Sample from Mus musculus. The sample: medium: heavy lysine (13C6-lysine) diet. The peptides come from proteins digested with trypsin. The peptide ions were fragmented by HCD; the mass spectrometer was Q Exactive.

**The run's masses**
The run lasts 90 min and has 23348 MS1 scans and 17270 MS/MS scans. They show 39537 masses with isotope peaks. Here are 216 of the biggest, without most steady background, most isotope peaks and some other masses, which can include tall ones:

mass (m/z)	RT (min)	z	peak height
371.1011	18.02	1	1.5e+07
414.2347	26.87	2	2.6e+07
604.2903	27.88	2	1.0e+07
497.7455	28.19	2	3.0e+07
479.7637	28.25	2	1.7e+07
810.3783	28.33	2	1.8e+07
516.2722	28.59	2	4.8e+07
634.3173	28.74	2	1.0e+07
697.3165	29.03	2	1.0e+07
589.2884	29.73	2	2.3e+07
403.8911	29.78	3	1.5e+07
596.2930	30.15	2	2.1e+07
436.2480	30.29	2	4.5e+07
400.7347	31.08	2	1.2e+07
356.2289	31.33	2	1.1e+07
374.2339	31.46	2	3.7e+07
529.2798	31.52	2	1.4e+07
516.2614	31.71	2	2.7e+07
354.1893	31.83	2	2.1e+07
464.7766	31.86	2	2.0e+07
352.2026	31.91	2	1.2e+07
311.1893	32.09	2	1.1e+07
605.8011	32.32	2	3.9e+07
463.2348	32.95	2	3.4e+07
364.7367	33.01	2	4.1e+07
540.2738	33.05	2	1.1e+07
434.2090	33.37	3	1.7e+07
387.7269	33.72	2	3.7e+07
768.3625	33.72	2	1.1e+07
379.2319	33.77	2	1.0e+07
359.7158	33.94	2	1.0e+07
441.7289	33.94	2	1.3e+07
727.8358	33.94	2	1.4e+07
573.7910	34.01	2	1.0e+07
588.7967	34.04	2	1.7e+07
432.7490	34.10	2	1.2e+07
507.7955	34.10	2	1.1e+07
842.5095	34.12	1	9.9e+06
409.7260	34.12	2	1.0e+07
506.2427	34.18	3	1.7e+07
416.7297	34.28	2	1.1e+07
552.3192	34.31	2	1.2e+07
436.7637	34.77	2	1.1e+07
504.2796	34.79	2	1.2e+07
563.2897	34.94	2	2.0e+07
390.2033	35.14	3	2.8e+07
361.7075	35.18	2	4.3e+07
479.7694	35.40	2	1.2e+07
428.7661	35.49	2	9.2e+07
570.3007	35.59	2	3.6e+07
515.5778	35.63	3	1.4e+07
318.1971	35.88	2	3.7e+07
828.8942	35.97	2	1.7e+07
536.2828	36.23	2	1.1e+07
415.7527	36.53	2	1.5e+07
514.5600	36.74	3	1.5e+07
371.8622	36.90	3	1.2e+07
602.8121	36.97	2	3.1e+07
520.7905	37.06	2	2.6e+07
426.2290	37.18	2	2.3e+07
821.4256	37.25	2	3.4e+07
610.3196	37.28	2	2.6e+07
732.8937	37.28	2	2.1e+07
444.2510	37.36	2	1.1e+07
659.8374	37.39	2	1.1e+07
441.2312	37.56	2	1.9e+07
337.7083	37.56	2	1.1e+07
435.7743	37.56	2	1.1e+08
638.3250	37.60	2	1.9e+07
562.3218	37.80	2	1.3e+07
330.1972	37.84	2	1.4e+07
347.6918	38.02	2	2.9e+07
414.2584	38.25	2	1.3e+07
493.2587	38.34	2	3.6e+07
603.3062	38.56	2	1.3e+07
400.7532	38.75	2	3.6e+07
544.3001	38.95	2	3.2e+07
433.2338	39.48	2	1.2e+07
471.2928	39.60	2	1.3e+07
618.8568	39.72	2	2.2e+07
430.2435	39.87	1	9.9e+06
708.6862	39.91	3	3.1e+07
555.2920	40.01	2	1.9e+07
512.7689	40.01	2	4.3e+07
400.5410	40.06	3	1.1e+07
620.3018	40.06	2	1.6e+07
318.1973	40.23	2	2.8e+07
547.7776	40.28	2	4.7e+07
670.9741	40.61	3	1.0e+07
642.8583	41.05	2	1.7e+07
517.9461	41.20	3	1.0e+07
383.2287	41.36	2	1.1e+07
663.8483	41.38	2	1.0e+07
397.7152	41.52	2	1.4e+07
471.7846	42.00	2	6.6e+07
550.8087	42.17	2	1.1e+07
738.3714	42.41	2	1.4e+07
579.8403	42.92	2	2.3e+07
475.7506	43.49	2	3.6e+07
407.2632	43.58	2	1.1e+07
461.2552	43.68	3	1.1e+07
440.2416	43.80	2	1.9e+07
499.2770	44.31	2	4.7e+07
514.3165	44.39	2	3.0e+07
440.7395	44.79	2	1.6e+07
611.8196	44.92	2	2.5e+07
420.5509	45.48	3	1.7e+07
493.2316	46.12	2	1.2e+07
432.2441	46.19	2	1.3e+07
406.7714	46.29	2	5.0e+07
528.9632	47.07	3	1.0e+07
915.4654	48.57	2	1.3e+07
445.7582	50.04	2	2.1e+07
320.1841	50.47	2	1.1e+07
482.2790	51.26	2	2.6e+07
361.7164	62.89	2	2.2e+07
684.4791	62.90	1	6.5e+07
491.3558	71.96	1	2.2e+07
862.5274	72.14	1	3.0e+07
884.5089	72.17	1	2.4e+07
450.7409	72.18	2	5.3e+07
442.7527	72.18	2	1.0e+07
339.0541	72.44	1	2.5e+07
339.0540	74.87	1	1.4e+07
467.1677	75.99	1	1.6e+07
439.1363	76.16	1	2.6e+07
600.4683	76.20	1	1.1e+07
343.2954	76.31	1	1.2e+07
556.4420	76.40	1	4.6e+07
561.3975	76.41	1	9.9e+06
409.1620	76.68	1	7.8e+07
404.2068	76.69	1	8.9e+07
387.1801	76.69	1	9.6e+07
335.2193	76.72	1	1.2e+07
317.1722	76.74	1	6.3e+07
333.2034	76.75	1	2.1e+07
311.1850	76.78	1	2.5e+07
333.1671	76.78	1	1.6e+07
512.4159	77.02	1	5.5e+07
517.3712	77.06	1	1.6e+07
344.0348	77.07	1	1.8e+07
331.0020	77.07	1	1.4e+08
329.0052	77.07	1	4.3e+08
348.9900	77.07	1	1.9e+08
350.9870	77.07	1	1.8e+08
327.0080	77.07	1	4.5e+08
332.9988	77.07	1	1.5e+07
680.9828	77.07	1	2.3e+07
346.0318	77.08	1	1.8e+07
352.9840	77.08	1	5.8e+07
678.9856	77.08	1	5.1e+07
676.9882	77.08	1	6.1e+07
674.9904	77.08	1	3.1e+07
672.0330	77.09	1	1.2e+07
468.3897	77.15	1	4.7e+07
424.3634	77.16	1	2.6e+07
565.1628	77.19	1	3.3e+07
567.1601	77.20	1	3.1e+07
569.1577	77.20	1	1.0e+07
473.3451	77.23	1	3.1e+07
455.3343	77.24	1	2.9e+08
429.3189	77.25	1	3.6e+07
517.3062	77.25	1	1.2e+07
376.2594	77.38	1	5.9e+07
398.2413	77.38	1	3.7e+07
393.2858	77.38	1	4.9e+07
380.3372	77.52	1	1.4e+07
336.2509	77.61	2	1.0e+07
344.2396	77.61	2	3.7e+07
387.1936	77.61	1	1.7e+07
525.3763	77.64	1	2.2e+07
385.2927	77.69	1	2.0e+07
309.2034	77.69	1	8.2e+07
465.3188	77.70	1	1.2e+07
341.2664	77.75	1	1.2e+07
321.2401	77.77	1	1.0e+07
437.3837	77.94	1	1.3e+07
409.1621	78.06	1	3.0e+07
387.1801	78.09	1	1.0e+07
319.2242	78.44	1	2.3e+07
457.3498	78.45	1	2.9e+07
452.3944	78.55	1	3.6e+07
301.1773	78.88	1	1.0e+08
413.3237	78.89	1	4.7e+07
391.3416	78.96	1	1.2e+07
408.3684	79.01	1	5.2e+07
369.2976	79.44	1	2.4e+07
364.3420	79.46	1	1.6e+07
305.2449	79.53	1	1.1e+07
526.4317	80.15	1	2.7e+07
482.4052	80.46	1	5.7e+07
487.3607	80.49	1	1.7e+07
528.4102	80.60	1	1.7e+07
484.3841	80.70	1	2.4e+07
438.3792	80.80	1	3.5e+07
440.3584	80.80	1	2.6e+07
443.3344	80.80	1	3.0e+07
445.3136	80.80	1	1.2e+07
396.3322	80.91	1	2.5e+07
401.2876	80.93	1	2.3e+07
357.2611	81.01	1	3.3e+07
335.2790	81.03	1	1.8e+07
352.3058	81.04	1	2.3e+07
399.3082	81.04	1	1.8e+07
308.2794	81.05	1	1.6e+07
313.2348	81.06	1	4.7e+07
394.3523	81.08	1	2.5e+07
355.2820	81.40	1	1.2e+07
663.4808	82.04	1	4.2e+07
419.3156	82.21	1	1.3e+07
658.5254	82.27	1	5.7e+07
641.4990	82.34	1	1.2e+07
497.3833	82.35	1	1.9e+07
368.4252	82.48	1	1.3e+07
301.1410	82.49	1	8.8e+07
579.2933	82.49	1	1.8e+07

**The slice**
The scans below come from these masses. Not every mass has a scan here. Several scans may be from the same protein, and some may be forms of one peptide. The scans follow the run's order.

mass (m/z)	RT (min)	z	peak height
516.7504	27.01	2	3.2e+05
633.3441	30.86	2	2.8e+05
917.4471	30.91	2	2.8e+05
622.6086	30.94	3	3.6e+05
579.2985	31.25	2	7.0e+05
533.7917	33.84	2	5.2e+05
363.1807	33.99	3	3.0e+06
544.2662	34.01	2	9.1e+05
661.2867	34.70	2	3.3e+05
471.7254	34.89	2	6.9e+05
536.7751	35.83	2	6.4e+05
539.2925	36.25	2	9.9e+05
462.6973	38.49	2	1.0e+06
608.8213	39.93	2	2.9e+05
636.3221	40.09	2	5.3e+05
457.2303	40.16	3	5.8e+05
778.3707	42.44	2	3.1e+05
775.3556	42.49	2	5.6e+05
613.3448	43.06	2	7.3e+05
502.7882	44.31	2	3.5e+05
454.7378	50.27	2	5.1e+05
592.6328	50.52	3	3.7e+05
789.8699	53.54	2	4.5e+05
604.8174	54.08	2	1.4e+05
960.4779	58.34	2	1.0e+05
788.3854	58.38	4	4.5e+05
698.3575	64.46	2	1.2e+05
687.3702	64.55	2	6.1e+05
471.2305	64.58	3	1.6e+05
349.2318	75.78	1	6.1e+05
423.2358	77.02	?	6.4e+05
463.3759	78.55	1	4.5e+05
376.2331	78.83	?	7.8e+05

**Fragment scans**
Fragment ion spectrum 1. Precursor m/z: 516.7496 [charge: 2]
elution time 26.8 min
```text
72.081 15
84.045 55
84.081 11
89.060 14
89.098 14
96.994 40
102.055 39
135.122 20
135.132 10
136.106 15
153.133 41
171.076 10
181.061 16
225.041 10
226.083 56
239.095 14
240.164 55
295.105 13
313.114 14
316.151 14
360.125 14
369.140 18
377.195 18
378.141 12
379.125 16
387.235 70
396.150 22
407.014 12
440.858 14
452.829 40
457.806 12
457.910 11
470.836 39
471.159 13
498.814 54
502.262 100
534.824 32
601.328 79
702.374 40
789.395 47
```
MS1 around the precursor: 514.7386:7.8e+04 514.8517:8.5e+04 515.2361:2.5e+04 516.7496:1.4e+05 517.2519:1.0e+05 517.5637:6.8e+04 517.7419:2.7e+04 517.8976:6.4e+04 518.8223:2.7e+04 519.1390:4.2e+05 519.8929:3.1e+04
Fragment ions: 502.262 is y4; 601.328 is y5; 387.235 is y3; 226.083 is b2-H2O; 240.164 is y2; 84.045 is imm. E-H2O; 789.395 is y7; 153.133 is y1; 702.374 is y6; 102.055 is a1; 135.122 is y1-H2O; 136.106 is y1-NH3; 72.081 is imm. V; 316.151 is TVD internal; 313.114 is b3-H2O
Likeliest peptide: ENSTVDFSK(+6), probability 0.99
Protein: Sodium-driven chloride bicarbonate exchanger (Slc4a10, Q5DTL9) (or a close relative)

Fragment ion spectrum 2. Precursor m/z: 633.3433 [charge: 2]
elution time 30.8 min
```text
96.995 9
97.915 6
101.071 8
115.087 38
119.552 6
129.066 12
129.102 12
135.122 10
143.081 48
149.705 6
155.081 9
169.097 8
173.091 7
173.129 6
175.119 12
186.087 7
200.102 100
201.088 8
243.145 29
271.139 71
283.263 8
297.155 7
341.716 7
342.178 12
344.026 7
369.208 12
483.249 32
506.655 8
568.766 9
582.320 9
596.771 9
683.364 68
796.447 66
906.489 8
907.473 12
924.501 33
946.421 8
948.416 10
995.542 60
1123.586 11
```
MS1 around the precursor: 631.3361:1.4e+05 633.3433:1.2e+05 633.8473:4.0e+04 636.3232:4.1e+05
Fragment ions: nothing assigned
Likeliest peptide: unidentified

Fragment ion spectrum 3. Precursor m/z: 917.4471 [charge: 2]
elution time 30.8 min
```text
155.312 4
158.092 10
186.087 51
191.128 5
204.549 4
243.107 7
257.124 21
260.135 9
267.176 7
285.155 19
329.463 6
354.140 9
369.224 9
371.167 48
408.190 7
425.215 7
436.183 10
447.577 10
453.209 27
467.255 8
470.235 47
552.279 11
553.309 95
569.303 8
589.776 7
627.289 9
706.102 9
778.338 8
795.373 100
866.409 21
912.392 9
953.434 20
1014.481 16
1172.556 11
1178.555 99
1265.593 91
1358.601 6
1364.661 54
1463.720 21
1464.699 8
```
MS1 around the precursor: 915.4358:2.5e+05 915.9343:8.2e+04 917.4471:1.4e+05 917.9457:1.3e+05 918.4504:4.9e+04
Fragment ions: 795.373 is y7; 1178.555 is y11; 1265.593 is y12; 1364.661 is y13; 186.087 is b2; 371.167 is b4; 470.235 is b5; 453.209 is b5-NH3; 1463.720 is y14; 866.409 is y8; 257.124 is AGQ internal; 953.434 is y9; 285.155 is GQV internal; 552.279 is b6-NH3; 158.092 is a2; 354.140 is b4-NH3; 627.289 is y5; 778.338 is y7-NH3; 467.255 is y4; 569.303 is b6; 243.107 is b3; 589.776 is y11 2+; 267.176 is y2
Likeliest peptide: NAGQVVSPQSAPAC(cam)AENK(+6), probability 0.99
Protein: Sodium-driven chloride bicarbonate exchanger (Slc4a10, Q5DTL9)

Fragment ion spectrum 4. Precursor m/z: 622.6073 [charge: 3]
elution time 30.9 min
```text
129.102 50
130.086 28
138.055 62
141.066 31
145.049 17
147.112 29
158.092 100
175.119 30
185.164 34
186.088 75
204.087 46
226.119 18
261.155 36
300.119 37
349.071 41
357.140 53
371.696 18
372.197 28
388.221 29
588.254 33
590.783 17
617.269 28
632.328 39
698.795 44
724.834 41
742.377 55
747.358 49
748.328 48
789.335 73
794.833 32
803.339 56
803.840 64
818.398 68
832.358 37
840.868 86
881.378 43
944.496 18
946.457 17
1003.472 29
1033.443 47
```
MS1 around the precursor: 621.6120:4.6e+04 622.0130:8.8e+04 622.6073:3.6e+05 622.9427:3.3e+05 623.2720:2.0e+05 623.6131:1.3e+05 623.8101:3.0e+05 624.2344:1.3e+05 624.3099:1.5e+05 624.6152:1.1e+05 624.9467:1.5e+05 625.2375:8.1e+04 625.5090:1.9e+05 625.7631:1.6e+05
Fragment ions: 158.092 is a2; 840.868 is y16 2+; 186.088 is b2; 803.840 is y15-NH3 2+; 129.102 is y1-H2O; 748.328 is y14 2+; 698.795 is y13 2+; 832.358 is y16-NH3 2+; 261.155 is y2; 147.112 is y1; 130.086 is y1-NH3
Likeliest peptide: NAGQVVSPQSAPAC(cam)AENK and a calcium ion in place of two protons (+37.947 Da), position not fixed by the fragments, probability 0.40 or other, probability 0.60
Protein: Sodium-driven chloride bicarbonate exchanger (Slc4a10, Q5DTL9), if the peptide is right

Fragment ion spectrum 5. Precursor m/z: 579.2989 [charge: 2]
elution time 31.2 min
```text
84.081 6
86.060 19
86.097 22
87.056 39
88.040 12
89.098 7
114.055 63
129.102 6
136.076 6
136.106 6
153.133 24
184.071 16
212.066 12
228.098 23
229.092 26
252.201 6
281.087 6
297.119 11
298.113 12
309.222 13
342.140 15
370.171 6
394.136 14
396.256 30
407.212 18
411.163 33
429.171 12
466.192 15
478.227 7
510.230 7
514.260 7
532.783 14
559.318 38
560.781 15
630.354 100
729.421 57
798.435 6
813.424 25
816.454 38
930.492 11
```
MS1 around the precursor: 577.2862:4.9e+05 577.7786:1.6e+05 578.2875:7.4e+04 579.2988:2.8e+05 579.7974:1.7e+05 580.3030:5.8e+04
Fragment ions: 630.354 is b7; 559.318 is b6; 228.098 is b3-H2O; 86.097 is imm. L/I; 136.076 is imm. Y; 84.081 is imm. K-NH3; 129.102 is y1-H2O
Likeliest peptide: SASTVIAYAM(ox)K, probability 0.35 or SARHSNSSRR, probability 0.20 or other, probability 0.45
The evidence is split between these peptides.
Protein: Protein phosphatase Slingshot homolog 1 (Ssh1, Q76I79) (or a close relative), if the peptide is right

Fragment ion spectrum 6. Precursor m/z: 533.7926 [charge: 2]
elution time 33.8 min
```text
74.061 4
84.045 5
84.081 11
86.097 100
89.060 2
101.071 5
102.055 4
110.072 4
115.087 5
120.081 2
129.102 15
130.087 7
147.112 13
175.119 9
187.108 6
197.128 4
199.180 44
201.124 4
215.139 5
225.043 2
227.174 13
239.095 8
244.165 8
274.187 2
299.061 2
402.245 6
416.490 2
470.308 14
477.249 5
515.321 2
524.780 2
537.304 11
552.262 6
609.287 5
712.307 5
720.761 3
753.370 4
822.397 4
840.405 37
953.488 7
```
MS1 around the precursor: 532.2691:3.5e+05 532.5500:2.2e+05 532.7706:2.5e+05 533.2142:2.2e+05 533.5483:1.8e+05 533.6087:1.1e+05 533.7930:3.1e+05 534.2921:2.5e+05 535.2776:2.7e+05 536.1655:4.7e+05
Fragment ions: 86.097 is imm. L/I; 199.180 is a2; 840.405 is y8; 129.102 is y1-H2O; 227.174 is b2; 147.112 is y1; 84.081 is imm. K-NH3; 130.087 is y1-NH3; 953.488 is y9; 552.262 is b5; 477.249 is y9 2+; 74.061 is imm. T; 822.397 is y8-H2O; 753.370 is y7; 197.128 is PV internal; 201.124 is y2-NH3; 524.780 is precursor-H2O 2+; 515.321 is y5
Likeliest peptide: LLSTDPVTAK with a sodium ion in place of a proton (+21.982 Da); the site is not settled, probability 0.90
Protein: AP-2 complex subunit beta (Ap2b1, Q9DBG3)

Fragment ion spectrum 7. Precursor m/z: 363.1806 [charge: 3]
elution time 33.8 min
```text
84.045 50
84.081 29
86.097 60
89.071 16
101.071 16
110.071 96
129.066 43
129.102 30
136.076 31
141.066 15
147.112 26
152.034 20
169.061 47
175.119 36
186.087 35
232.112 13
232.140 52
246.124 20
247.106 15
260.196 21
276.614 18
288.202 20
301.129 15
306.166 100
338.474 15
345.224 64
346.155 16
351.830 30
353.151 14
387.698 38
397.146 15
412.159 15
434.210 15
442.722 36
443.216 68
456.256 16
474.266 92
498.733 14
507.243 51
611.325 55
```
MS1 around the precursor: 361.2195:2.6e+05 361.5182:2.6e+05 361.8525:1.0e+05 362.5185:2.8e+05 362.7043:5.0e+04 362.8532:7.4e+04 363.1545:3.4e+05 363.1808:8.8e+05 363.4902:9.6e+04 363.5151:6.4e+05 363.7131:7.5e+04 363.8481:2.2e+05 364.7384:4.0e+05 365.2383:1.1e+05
Fragment ions: 306.166 is y5 2+; 110.071 is imm. H; 474.266 is y4; 443.216 is y7-NH3 2+; 345.224 is y3; 86.097 is imm. L/I; 611.325 is y5; 232.140 is y2; 507.243 is y8-NH3 2+; 84.045 is imm. E-H2O; 169.061 is b2-NH3; 387.698 is y6 2+; 442.722 is y7-H2O 2+; 175.119 is y1; 186.087 is b2; 136.076 is imm. Y; 456.256 is y4-H2O; 101.071 is imm. Q; 301.129 is YH internal
Likeliest peptide: GQQYHEIGR, probability 0.99
Protein: Sodium-driven chloride bicarbonate exchanger (Slc4a10, Q5DTL9) (or a close relative)

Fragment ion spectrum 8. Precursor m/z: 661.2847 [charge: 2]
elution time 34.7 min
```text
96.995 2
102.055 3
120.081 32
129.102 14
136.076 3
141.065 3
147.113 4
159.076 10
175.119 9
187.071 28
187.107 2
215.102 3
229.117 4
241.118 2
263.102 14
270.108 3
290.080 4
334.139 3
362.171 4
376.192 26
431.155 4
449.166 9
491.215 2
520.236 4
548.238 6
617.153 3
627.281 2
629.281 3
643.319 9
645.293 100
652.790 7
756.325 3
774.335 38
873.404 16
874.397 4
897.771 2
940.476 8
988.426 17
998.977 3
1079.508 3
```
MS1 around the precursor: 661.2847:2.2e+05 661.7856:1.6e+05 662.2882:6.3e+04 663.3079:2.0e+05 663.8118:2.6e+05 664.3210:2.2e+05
Fragment ions: 645.293 is y7; 774.335 is b7; 120.081 is imm. F; 187.071 is b2; 376.192 is y4; 988.426 is y10; 873.404 is y9; 263.102 is FD internal; 159.076 is a2; 449.166 is b4; 175.119 is y1; 548.238 is b5; 362.171 is FDV internal; 229.117 is VE internal; 520.236 is a5; 431.155 is b4-H2O; 756.325 is b7-H2O; 270.108 is PGD internal; 215.102 is DV internal; 334.139 is b3; 102.055 is imm. E; 491.215 is y5; 627.281 is y7-H2O; 187.107 is DV-CO internal
Likeliest peptide: GEFDVEPGDGGSR, probability 0.99
Protein: Adenylate cyclase type 3 (Adcy3, Q8VHH7)

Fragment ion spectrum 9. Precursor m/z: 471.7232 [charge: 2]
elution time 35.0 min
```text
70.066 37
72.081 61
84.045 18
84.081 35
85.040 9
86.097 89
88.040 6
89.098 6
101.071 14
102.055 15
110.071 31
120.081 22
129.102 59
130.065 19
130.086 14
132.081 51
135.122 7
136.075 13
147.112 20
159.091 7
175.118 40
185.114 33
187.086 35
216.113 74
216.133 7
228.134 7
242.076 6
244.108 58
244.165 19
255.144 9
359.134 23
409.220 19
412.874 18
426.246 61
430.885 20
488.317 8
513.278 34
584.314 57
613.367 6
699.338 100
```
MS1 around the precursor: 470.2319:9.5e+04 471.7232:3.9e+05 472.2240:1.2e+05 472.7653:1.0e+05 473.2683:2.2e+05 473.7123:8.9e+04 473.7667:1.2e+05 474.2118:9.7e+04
Fragment ions: 699.338 is y7; 216.113 is a2; 426.246 is y4; 244.108 is b2; 584.314 is y6; 175.118 is y1; 70.066 is imm. P; 513.278 is y5; 359.134 is b3; 409.220 is y4-NH3; 255.144 is y2-NH3; 159.091 is imm. W; 88.040 is imm. D
Likeliest peptide: GWDASPGPR, probability 0.99
Protein: Proline-rich transmembrane protein 3 (Prrt3, Q6PE13)

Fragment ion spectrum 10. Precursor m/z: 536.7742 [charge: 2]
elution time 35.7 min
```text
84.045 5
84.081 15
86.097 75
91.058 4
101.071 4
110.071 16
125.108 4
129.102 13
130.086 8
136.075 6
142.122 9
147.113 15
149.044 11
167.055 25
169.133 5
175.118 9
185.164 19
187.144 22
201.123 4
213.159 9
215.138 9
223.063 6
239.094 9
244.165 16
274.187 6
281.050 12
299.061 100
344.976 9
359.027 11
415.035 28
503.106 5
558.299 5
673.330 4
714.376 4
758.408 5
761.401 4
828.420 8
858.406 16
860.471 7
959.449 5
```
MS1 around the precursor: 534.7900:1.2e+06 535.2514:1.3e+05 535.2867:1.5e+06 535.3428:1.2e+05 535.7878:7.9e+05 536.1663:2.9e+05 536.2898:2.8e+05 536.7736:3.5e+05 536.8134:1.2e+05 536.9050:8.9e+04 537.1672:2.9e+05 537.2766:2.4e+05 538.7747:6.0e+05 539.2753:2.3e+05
Fragment ions: 86.097 is imm. L/I; 187.144 is a2; 858.406 is y8; 244.165 is y2; 147.113 is y1; 84.081 is imm. K-NH3; 129.102 is y1-H2O; 215.138 is b2; 130.086 is y1-NH3; 959.449 is y9; 558.299 is y4; 84.045 is imm. Q-NH3; 673.330 is y5; 101.071 is imm. Q
Likeliest peptide: LTGGAN(deam)WQPK, probability 0.95
Protein: Clathrin coat assembly protein AP180 (Snap91, Q61548)

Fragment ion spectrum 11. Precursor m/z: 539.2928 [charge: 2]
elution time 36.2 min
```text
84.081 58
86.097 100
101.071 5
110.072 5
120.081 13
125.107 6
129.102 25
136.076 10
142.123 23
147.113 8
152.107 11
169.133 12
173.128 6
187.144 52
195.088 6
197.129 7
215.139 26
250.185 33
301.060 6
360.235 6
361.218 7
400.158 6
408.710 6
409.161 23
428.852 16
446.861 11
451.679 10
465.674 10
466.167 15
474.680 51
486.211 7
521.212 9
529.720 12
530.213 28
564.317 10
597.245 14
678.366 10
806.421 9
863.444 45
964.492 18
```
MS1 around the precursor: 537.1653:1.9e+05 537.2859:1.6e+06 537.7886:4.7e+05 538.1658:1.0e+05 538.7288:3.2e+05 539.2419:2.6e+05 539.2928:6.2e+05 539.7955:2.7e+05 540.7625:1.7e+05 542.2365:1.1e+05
Compared with scan 10, this peptide measures about 5.04 Da heavier. Shared peaks include that scan's b2. Moved by the same mass: that scan's y5 to 678.366, y8 to 863.444, y9 to 964.492.
Fragment ions: 86.097 is imm. L/I; 187.144 is a2; 863.444 is y8; 250.185 is y2; 215.139 is b2; 964.492 is y9; 678.366 is y5; 564.317 is y4; 806.421 is y7; 361.218 is y3-NH3; 197.129 is b2-H2O; 360.235 is y3-H2O; 101.071 is imm. Q
Likeliest peptide: LTGGANWQPK(+6), probability 0.99
Protein: Clathrin coat assembly protein AP180 (Snap91, Q61548)

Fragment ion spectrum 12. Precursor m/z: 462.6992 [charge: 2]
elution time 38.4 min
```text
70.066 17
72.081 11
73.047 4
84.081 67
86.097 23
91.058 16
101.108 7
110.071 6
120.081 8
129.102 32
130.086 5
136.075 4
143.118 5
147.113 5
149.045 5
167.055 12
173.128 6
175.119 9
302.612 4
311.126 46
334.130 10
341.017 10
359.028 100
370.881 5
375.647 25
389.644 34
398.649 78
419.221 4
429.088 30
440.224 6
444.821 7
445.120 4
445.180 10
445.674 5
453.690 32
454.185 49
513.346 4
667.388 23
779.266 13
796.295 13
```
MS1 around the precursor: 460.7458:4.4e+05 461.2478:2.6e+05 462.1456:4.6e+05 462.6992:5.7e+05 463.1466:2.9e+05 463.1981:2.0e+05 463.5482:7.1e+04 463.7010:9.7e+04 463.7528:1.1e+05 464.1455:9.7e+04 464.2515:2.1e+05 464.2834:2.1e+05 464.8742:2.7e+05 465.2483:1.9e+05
Fragment ions: 84.081 is imm. K-NH3; 454.185 is precursor-NH3 2+; 129.102 is y1-H2O; 453.690 is precursor-H2O 2+; 101.108 is imm. K; 147.113 is y1; 130.086 is y1-NH3; 419.221 is y4
Likeliest peptide: QMDMGSQK, probability 0.35 or other, probability 0.65
Protein: Centriole, cilia and spindle-associated protein (Ccsap, Q8QZT2), if the peptide is right

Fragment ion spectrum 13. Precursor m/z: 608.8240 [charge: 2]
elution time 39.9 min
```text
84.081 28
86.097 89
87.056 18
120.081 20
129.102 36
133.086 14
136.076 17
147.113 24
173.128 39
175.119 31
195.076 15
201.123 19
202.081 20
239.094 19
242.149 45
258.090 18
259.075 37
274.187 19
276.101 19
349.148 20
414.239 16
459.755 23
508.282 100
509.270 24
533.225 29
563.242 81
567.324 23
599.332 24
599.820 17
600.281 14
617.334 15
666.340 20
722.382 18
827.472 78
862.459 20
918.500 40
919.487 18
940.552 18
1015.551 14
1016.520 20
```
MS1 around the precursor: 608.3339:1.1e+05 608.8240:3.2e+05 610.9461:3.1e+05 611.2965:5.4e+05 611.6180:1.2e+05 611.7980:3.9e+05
Fragment ions: 508.282 is y9 2+; 918.500 is y8; 175.119 is y1; 459.755 is y8 2+; 202.081 is b2; 120.081 is imm. F; 274.187 is y2; 87.056 is imm. N; 722.382 is y6; 1015.551 is y9
Likeliest peptide: SNPPVAFTEVR, probability 0.98
Protein: Protein phosphatase 1 regulatory subunit 3F (Ppp1r3f, Q9JIG4)

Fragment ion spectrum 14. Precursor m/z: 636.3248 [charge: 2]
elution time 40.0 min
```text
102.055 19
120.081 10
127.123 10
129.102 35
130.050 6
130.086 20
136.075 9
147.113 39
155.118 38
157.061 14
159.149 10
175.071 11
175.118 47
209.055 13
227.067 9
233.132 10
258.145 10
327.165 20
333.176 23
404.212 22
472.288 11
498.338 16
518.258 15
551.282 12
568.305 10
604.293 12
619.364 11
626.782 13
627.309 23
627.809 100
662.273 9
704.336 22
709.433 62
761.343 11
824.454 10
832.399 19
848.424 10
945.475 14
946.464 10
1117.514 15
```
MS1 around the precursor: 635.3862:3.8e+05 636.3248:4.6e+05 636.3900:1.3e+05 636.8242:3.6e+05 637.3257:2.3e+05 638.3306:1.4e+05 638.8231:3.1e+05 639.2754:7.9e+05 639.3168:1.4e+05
Fragment ions: 627.809 is precursor-NH3 2+; 147.113 is y1; 155.118 is b1; 129.102 is y1-H2O; 333.176 is y3; 627.309 is precursor-H2O 2+; 404.212 is y4; 704.336 is y6; 130.086 is y1-NH3; 327.165 is b3; 832.399 is y7; 102.055 is imm. E; 1117.514 is y10; 518.258 is y5; 945.475 is y8; 551.282 is b5-NH3; 127.123 is a1; 568.305 is b5; 258.145 is y2-H2O
Likeliest peptide: (+26)-KGDLQWNAGEK, probability 0.90
Protein: Clathrin coat assembly protein AP180 (Snap91, Q61548)

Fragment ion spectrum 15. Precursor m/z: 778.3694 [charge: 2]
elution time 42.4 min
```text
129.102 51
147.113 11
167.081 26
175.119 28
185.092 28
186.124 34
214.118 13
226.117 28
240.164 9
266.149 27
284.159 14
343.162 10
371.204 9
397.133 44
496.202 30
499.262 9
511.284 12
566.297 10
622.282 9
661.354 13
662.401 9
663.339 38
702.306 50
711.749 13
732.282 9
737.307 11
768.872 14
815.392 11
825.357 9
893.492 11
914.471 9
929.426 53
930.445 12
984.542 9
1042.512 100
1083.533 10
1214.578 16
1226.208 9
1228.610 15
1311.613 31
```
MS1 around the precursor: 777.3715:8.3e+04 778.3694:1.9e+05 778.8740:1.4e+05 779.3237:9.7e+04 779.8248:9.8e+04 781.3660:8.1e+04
Fragment ions: 1042.512 is y9; 929.426 is y8; 702.306 is y6; 397.133 is b4-H2O; 663.339 is y12 2+; 496.202 is b5-H2O; 185.092 is PS internal; 266.149 is PSV-H2O internal; 167.081 is PS-H2O internal; 1228.610 is y11; 284.159 is PSV internal; 511.284 is PSVIN internal; 815.392 is y7; 371.204 is y3; 240.164 is y2
Likeliest peptide: DDPSVINISDEMSK(+6), probability 0.99
Protein: Sodium-driven chloride bicarbonate exchanger (Slc4a10, Q5DTL9)

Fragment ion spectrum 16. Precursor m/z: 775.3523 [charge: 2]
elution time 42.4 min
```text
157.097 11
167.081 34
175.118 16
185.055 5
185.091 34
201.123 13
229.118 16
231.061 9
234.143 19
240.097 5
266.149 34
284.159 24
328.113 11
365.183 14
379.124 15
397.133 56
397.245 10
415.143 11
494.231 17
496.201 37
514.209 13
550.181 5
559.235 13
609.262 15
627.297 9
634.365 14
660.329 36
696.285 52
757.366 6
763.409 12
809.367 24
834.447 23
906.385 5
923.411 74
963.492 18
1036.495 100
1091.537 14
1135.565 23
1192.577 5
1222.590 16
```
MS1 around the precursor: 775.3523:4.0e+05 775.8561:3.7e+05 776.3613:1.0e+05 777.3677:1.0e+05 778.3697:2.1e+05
Relative to scan 15, this peptide measures about 6.03 Da lighter. Moved by the same mass: scan 15's y6 to 696.285, y7 to 809.367, y8 to 923.411, y9 to 1036.495, y11 to 1222.590.
Fragment ions: 1036.495 is y9; 923.411 is y8; 397.133 is b4-H2O; 696.285 is y6; 496.201 is b5-H2O; 660.329 is y12 2+; 185.091 is PS internal; 167.081 is PS-H2O internal; 266.149 is PSV-H2O internal; 284.159 is PSV internal; 809.367 is y7; 1135.565 is y10; 234.143 is y2; 494.231 is y4; 1222.590 is y11; 609.262 is y5; 365.183 is y3; 201.123 is IS internal; 514.209 is b5; 157.097 is PS-CO internal; 328.113 is b3; 415.143 is b4; 397.245 is PSVI internal; 231.061 is b2; 627.297 is b6; 906.385 is y8-NH3
Likeliest peptide: DDPSVINISDEMSK, probability 0.99
Protein: Sodium-driven chloride bicarbonate exchanger (Slc4a10, Q5DTL9)

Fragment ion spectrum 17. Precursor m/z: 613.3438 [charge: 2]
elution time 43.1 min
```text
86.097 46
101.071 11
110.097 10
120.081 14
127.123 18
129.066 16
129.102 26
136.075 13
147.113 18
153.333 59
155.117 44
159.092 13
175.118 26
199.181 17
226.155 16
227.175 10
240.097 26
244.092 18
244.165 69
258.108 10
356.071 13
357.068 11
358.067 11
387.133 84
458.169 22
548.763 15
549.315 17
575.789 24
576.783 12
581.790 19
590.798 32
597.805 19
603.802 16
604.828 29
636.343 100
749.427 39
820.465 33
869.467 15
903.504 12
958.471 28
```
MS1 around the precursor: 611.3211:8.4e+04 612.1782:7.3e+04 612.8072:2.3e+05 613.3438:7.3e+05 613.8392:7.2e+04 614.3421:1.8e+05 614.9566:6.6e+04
Fragment ions: 244.165 is y2; 86.097 is imm. L/I; 155.117 is b1; 604.828 is precursor-NH3 2+; 958.471 is y9; 129.102 is y1-H2O; 147.113 is y1; 127.123 is a1; 226.155 is y2-H2O; 159.092 is imm. W; 101.071 is imm. Q
Likeliest peptide: (+26)-KLTGGANWQPK, probability 0.35 or other, probability 0.65
Protein: Clathrin coat assembly protein AP180 (Snap91, Q61548), if the peptide is right

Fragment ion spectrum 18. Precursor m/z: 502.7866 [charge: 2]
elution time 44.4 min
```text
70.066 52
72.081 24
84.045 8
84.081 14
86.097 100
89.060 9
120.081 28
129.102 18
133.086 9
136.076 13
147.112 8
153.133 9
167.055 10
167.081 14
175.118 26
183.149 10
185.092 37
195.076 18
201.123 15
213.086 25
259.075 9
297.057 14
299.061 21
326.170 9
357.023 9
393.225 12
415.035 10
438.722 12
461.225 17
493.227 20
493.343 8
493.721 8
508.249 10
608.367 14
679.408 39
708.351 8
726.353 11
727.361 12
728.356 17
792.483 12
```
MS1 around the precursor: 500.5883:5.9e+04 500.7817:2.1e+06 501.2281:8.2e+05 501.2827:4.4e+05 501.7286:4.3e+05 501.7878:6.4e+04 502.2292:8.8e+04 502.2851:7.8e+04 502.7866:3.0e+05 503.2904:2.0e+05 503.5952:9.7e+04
Fragment ions: 86.097 is imm. L/I; 70.066 is imm. P; 679.408 is y6; 185.092 is a2; 213.086 is b2; 195.076 is b2-H2O; 608.367 is y5; 792.483 is y7; 153.133 is y1; 326.170 is b3; 493.343 is y4
Likeliest peptide: DPLADLNIK(+6), probability 0.99
Protein: Clathrin coat assembly protein AP180 (Snap91, Q61548)

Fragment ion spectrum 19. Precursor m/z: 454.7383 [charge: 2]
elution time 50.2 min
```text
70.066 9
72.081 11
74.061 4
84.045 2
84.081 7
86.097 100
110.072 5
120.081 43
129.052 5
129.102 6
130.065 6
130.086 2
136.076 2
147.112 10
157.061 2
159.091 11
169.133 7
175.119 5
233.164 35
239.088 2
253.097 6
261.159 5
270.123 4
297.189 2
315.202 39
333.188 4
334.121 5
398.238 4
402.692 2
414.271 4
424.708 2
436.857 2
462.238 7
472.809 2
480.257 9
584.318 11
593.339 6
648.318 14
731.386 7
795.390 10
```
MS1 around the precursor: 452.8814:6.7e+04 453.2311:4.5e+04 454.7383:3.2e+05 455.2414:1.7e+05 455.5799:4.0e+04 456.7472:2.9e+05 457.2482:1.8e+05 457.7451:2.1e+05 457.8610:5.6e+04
Fragment ions: 86.097 is imm. L/I; 120.081 is imm. F; 315.202 is y3; 233.164 is a2; 648.318 is y5; 159.091 is imm. W; 584.318 is y5-CH4SO; 147.112 is y1; 795.390 is y6; 70.066 is imm. P; 84.081 is imm. K-NH3; 731.386 is y6-CH4SO; 462.238 is y4; 129.102 is y1-H2O; 261.159 is b2; 334.121 is WM(ox) internal; 398.238 is y4-CH4SO; 297.189 is y3-H2O; 130.086 is y1-NH3
Likeliest peptide: LFWM(ox)PAK, probability 0.99
Protein: Sodium-driven chloride bicarbonate exchanger (Slc4a10, Q5DTL9)

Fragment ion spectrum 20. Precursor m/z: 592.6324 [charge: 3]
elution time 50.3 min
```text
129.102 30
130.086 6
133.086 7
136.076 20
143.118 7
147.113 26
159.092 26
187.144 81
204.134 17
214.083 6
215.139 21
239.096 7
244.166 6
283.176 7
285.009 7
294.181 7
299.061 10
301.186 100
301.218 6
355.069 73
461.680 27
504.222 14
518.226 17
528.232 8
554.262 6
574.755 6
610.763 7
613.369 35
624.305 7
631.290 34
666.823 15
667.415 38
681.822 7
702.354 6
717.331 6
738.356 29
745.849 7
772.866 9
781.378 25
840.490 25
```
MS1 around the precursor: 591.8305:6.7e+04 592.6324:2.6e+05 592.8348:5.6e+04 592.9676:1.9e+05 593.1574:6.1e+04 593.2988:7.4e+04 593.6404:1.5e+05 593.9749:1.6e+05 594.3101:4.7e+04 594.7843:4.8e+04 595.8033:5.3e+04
Fragment ions: 301.186 is y3; 187.144 is a2; 129.102 is y1-H2O; 147.113 is y1; 781.378 is y16 2+; 215.139 is b2; 204.134 is y2; 666.823 is y13 2+; 772.866 is y16-NH3 2+; 283.176 is y3-H2O; 130.086 is y1-NH3
Likeliest peptide: TLASAGGPDNLVLLDPGK, carrying a calcium ion in place of two protons (+37.947 Da) at an undetermined site, probability 0.40 or other, probability 0.60
Protein: Alpha-adducin (Add1, Q9QYC0), if the peptide is right

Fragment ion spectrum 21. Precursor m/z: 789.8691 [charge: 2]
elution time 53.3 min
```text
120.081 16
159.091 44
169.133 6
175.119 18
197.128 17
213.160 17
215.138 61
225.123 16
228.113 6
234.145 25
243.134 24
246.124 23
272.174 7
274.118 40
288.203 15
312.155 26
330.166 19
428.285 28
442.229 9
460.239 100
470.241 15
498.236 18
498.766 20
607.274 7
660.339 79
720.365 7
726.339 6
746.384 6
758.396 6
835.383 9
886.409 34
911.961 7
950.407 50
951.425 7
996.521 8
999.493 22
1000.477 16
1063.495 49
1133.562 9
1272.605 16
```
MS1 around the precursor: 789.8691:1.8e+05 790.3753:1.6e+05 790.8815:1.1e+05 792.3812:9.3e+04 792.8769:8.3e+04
Fragment ions: 460.239 is y4; 215.138 is a2; 950.407 is y8; 1063.495 is y9; 159.091 is imm. W; 274.118 is SW internal; 886.409 is y8-CH4SO; 312.155 is b3-H2O; 234.145 is y2; 243.134 is b2; 246.124 is SW-CO internal; 999.493 is y9-CH4SO; 330.166 is b3; 498.236 is b4-H2O; 1272.605 is y11-CH4SO; 225.123 is b2-H2O; 835.383 is y7; 442.229 is y4-H2O; 607.274 is y5; 720.365 is y6; 726.339 is b6-H2O
Likeliest peptide: ELSWLDDLM(ox)PESK, probability 0.99
Protein: Sodium-driven chloride bicarbonate exchanger (Slc4a10, Q5DTL9) (or a close relative)

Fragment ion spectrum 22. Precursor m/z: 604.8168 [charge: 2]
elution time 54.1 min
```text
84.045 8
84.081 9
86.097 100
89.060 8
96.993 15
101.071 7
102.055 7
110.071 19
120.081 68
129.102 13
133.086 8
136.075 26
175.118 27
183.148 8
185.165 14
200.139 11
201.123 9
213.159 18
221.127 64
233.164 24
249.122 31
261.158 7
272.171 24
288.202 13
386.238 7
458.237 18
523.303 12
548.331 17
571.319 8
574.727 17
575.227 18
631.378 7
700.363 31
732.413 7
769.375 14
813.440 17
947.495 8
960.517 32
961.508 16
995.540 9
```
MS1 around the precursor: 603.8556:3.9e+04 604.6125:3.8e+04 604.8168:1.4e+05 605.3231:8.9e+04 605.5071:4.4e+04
Fragment ions: 86.097 is imm. L/I; 120.081 is imm. F; 221.127 is a2; 960.517 is y8; 249.122 is b2; 700.363 is y6; 175.118 is y1; 272.171 is y2; 233.164 is FI-CO internal; 458.237 is y4; 813.440 is y7; 571.319 is y5; 84.045 is imm. E-H2O; 102.055 is imm. E; 261.158 is FI internal
Likeliest peptide: TFFIEIGEPR, probability 0.99
Protein: Sodium/calcium exchanger 1 (Slc8a1, P70414)

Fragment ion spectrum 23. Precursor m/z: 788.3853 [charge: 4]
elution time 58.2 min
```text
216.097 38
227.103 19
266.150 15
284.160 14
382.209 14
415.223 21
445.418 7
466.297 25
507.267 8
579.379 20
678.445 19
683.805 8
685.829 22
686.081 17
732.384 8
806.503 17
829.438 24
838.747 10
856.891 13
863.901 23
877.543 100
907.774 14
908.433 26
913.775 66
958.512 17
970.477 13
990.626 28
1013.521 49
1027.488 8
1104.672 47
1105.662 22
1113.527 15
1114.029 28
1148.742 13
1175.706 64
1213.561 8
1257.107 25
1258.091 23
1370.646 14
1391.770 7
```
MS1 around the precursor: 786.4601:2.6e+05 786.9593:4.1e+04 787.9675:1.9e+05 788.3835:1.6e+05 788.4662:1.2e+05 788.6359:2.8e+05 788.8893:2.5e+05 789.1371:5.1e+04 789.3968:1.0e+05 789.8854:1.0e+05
Fragment ions: 1013.521 is y11; 216.097 is b3; 1114.029 is y23 2+ M+1; 1257.107 is y26 2+; 829.438 is y9; 415.223 is y9 2+; 1113.527 is y23 2+; 266.150 is SPV-H2O internal; 284.160 is SPV internal; 856.891 is y18 2+; 507.267 is y11 2+; 1027.488 is y21 2+; 732.384 is y8
Likeliest peptide: GASPVPESSLTADLLSVDAFAAPSPASTASPAK with a calcium ion in place of two protons (+37.947 Da); the site is not settled, probability 0.40 or other, probability 0.60
Protein: Clathrin coat assembly protein AP180 (Snap91, Q61548), if the peptide is right

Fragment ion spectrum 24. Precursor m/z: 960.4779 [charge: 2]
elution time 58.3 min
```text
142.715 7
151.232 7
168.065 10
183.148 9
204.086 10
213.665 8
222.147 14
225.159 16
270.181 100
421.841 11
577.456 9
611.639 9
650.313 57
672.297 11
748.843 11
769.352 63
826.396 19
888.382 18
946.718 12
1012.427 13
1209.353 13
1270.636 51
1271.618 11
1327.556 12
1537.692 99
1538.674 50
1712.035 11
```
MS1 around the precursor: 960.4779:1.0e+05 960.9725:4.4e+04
Fragment ions: 270.181 is b3; 1537.692 is y13; 769.352 is y13 2+; 650.313 is y6; 1270.636 is b11; 1012.427 is y9; 1327.556 is y11
Likeliest peptide: GVILPIWEPQDPSFGDK plus a sodium ion in place of a proton (+21.982 Da), site not determined, probability 0.40 or other, probability 0.60
Protein: Sodium/calcium exchanger 1 (Slc8a1, P70414), if the peptide is right

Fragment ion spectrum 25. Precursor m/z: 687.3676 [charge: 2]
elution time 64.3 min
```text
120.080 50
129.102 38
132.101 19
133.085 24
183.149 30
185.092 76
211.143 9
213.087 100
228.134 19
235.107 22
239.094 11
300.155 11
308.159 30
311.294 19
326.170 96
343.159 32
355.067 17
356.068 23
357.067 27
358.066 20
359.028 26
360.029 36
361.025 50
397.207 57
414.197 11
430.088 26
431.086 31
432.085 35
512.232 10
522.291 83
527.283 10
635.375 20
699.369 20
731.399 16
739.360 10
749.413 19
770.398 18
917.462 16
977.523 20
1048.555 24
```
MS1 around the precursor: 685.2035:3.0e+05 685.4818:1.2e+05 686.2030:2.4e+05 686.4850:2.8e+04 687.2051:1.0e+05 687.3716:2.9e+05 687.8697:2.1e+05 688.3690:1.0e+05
Compared with scan 18, the neutral mass is about 369.16 Da heavier. Recurring here: that scan's b2 and b3. Shifted by that mass: that scan's y1 to 522.291 (y4 here), y5 to 977.523 (y8 here), y6 to 1048.555 (y9 here).
Fragment ions: 213.087 is b2; 326.170 is b3; 522.291 is y4; 185.092 is a2; 397.207 is b4; 120.080 is imm. F; 343.159 is DLN internal; 308.159 is b3-H2O; 183.149 is PL-CO internal; 1048.555 is y9; 977.523 is y8; 635.375 is y5; 749.413 is y6; 132.101 is y1; 228.134 is LN internal; 731.399 is y6-H2O; 414.197 is ADLN internal; 300.155 is LAD internal; 512.232 is b5; 739.360 is b7; 211.143 is PL internal
Likeliest peptide: DPLADLNIKDFL, probability 0.99
Protein: Clathrin coat assembly protein AP180 (Snap91, Q61548)

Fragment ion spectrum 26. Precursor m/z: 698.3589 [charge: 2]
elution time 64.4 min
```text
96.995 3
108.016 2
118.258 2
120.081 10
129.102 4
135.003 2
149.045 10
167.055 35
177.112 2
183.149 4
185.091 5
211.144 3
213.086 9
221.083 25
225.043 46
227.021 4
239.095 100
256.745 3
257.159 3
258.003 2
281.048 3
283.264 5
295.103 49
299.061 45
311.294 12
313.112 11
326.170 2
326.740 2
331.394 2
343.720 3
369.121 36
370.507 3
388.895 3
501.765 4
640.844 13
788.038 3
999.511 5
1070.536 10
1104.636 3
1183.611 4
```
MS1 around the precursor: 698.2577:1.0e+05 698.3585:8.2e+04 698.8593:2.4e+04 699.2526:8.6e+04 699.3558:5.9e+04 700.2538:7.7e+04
Fragment ions: 640.844 is y11 2+; 1070.536 is y9; 120.081 is imm. F; 213.086 is b2; 999.511 is y8; 185.091 is a2; 501.765 is b9 2+; 1183.611 is y10; 326.170 is b3
Likeliest peptide: DPLADLNIKDFL plus a sodium ion in place of a proton (+21.982 Da), site not determined, probability 0.40 or other, probability 0.60
Protein: Clathrin coat assembly protein AP180 (Snap91, Q61548), if the peptide is right

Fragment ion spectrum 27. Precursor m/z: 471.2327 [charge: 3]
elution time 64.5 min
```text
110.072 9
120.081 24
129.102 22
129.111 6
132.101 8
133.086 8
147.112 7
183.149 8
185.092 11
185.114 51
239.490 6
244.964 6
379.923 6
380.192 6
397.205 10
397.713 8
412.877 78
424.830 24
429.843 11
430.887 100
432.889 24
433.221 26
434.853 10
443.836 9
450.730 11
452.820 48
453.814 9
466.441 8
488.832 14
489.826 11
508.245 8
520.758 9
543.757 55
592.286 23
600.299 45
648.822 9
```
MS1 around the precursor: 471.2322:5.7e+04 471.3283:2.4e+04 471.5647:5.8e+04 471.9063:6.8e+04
Fragment ions: 543.757 is y9 2+; 600.299 is y10 2+; 433.221 is y11 3+ M+1; 120.081 is imm. F; 432.889 is y11 3+; 185.092 is a2; 450.730 is y7 2+; 397.205 is b4; 648.822 is y11 2+; 132.101 is y1; 508.245 is y8 2+
Likeliest peptide: DPLADLNIKDFL with a potassium ion in place of a proton (+37.956 Da) (unlocalised), probability 0.90
Protein: Clathrin coat assembly protein AP180 (Snap91, Q61548)

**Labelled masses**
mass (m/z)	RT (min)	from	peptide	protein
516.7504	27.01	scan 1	ENSTVDFSK(+6)	Slc4a10 (or a close relative)
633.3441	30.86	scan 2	no label	-
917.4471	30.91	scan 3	NAGQVVSPQSAPAC(cam)AENK(+6)	Slc4a10
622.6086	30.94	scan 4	NAGQVVSPQSAPAC(cam)AENK plus a calcium ion in place of two protons (+37.947 Da), site not determined (only a guess)	Slc4a10, if the peptide is right
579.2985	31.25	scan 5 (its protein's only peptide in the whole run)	SASTVIAYAM(ox)K (only a guess)	Ssh1 (or a close relative), if the peptide is right (rests on one peptide)
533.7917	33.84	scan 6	LLSTDPVTAK and a sodium ion in place of a proton (+21.982 Da), position not fixed by the fragments	Ap2b1
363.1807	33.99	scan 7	GQQYHEIGR	Slc4a10 (or a close relative)
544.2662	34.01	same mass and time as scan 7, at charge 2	GQQYHEIGR	Slc4a10 (or a close relative)
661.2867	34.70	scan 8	GEFDVEPGDGGSR	Adcy3
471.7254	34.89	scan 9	GWDASPGPR	Prrt3
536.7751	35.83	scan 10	LTGGAN(deam)WQPK	Snap91
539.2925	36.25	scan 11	LTGGANWQPK(+6)	Snap91
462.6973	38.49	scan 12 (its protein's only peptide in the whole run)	QMDMGSQK (only a guess)	Ccsap, if the peptide is right (rests on one peptide)
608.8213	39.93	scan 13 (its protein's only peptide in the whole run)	SNPPVAFTEVR	Ppp1r3f (rests on one peptide)
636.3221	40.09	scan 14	(+26)-KGDLQWNAGEK	Snap91
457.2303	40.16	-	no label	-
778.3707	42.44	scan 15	DDPSVINISDEMSK(+6)	Slc4a10
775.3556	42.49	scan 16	DDPSVINISDEMSK	Slc4a10
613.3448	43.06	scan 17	(+26)-KLTGGANWQPK (only a guess)	Snap91, if the peptide is right
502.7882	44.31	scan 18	DPLADLNIK(+6)	Snap91
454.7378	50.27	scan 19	LFWM(ox)PAK	Slc4a10
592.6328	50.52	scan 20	TLASAGGPDNLVLLDPGK with a calcium ion in place of two protons (+37.947 Da) (unlocalised) (only a guess)	Add1, if the peptide is right
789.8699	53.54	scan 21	ELSWLDDLM(ox)PESK	Slc4a10 (or a close relative)
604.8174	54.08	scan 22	TFFIEIGEPR	Slc8a1
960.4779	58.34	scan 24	GVILPIWEPQDPSFGDK with a sodium ion in place of a proton (+21.982 Da); the site is not settled (only a guess)	Slc8a1, if the peptide is right
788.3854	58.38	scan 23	GASPVPESSLTADLLSVDAFAAPSPASTASPAK with a calcium ion in place of two protons (+37.947 Da) (unlocalised) (only a guess)	Snap91, if the peptide is right
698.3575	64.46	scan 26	DPLADLNIKDFL and a sodium ion in place of a proton (+21.982 Da), position not fixed by the fragments (only a guess)	Snap91, if the peptide is right
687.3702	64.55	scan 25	DPLADLNIKDFL	Snap91
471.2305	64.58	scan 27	DPLADLNIKDFL + a potassium ion in place of a proton (+37.956 Da) (site open)	Snap91
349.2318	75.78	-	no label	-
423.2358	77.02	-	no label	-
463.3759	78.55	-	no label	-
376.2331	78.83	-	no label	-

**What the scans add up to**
- Scans 1, 3, 7, 15, 16, 19 and 21: 6 peptides of Sodium-driven chloride bicarbonate exchanger (Slc4a10, Q5DTL9). These scans cover residues 255-272, 278-286, 381-389, 961-967, 1031-1043 and 1077-1090 of its 1118 residues. 3 of the peptides could also come from a close relative. Scan 4 may belong here too.
- Scans 10, 11, 14, 18, 25 and 27: 4 peptides of Clathrin coat assembly protein AP180 (Snap91, Q61548). These scans cover residues 775-785, 787-796 and 890-901 of its 901 residues. Scans 17, 23 and 26 may belong here too.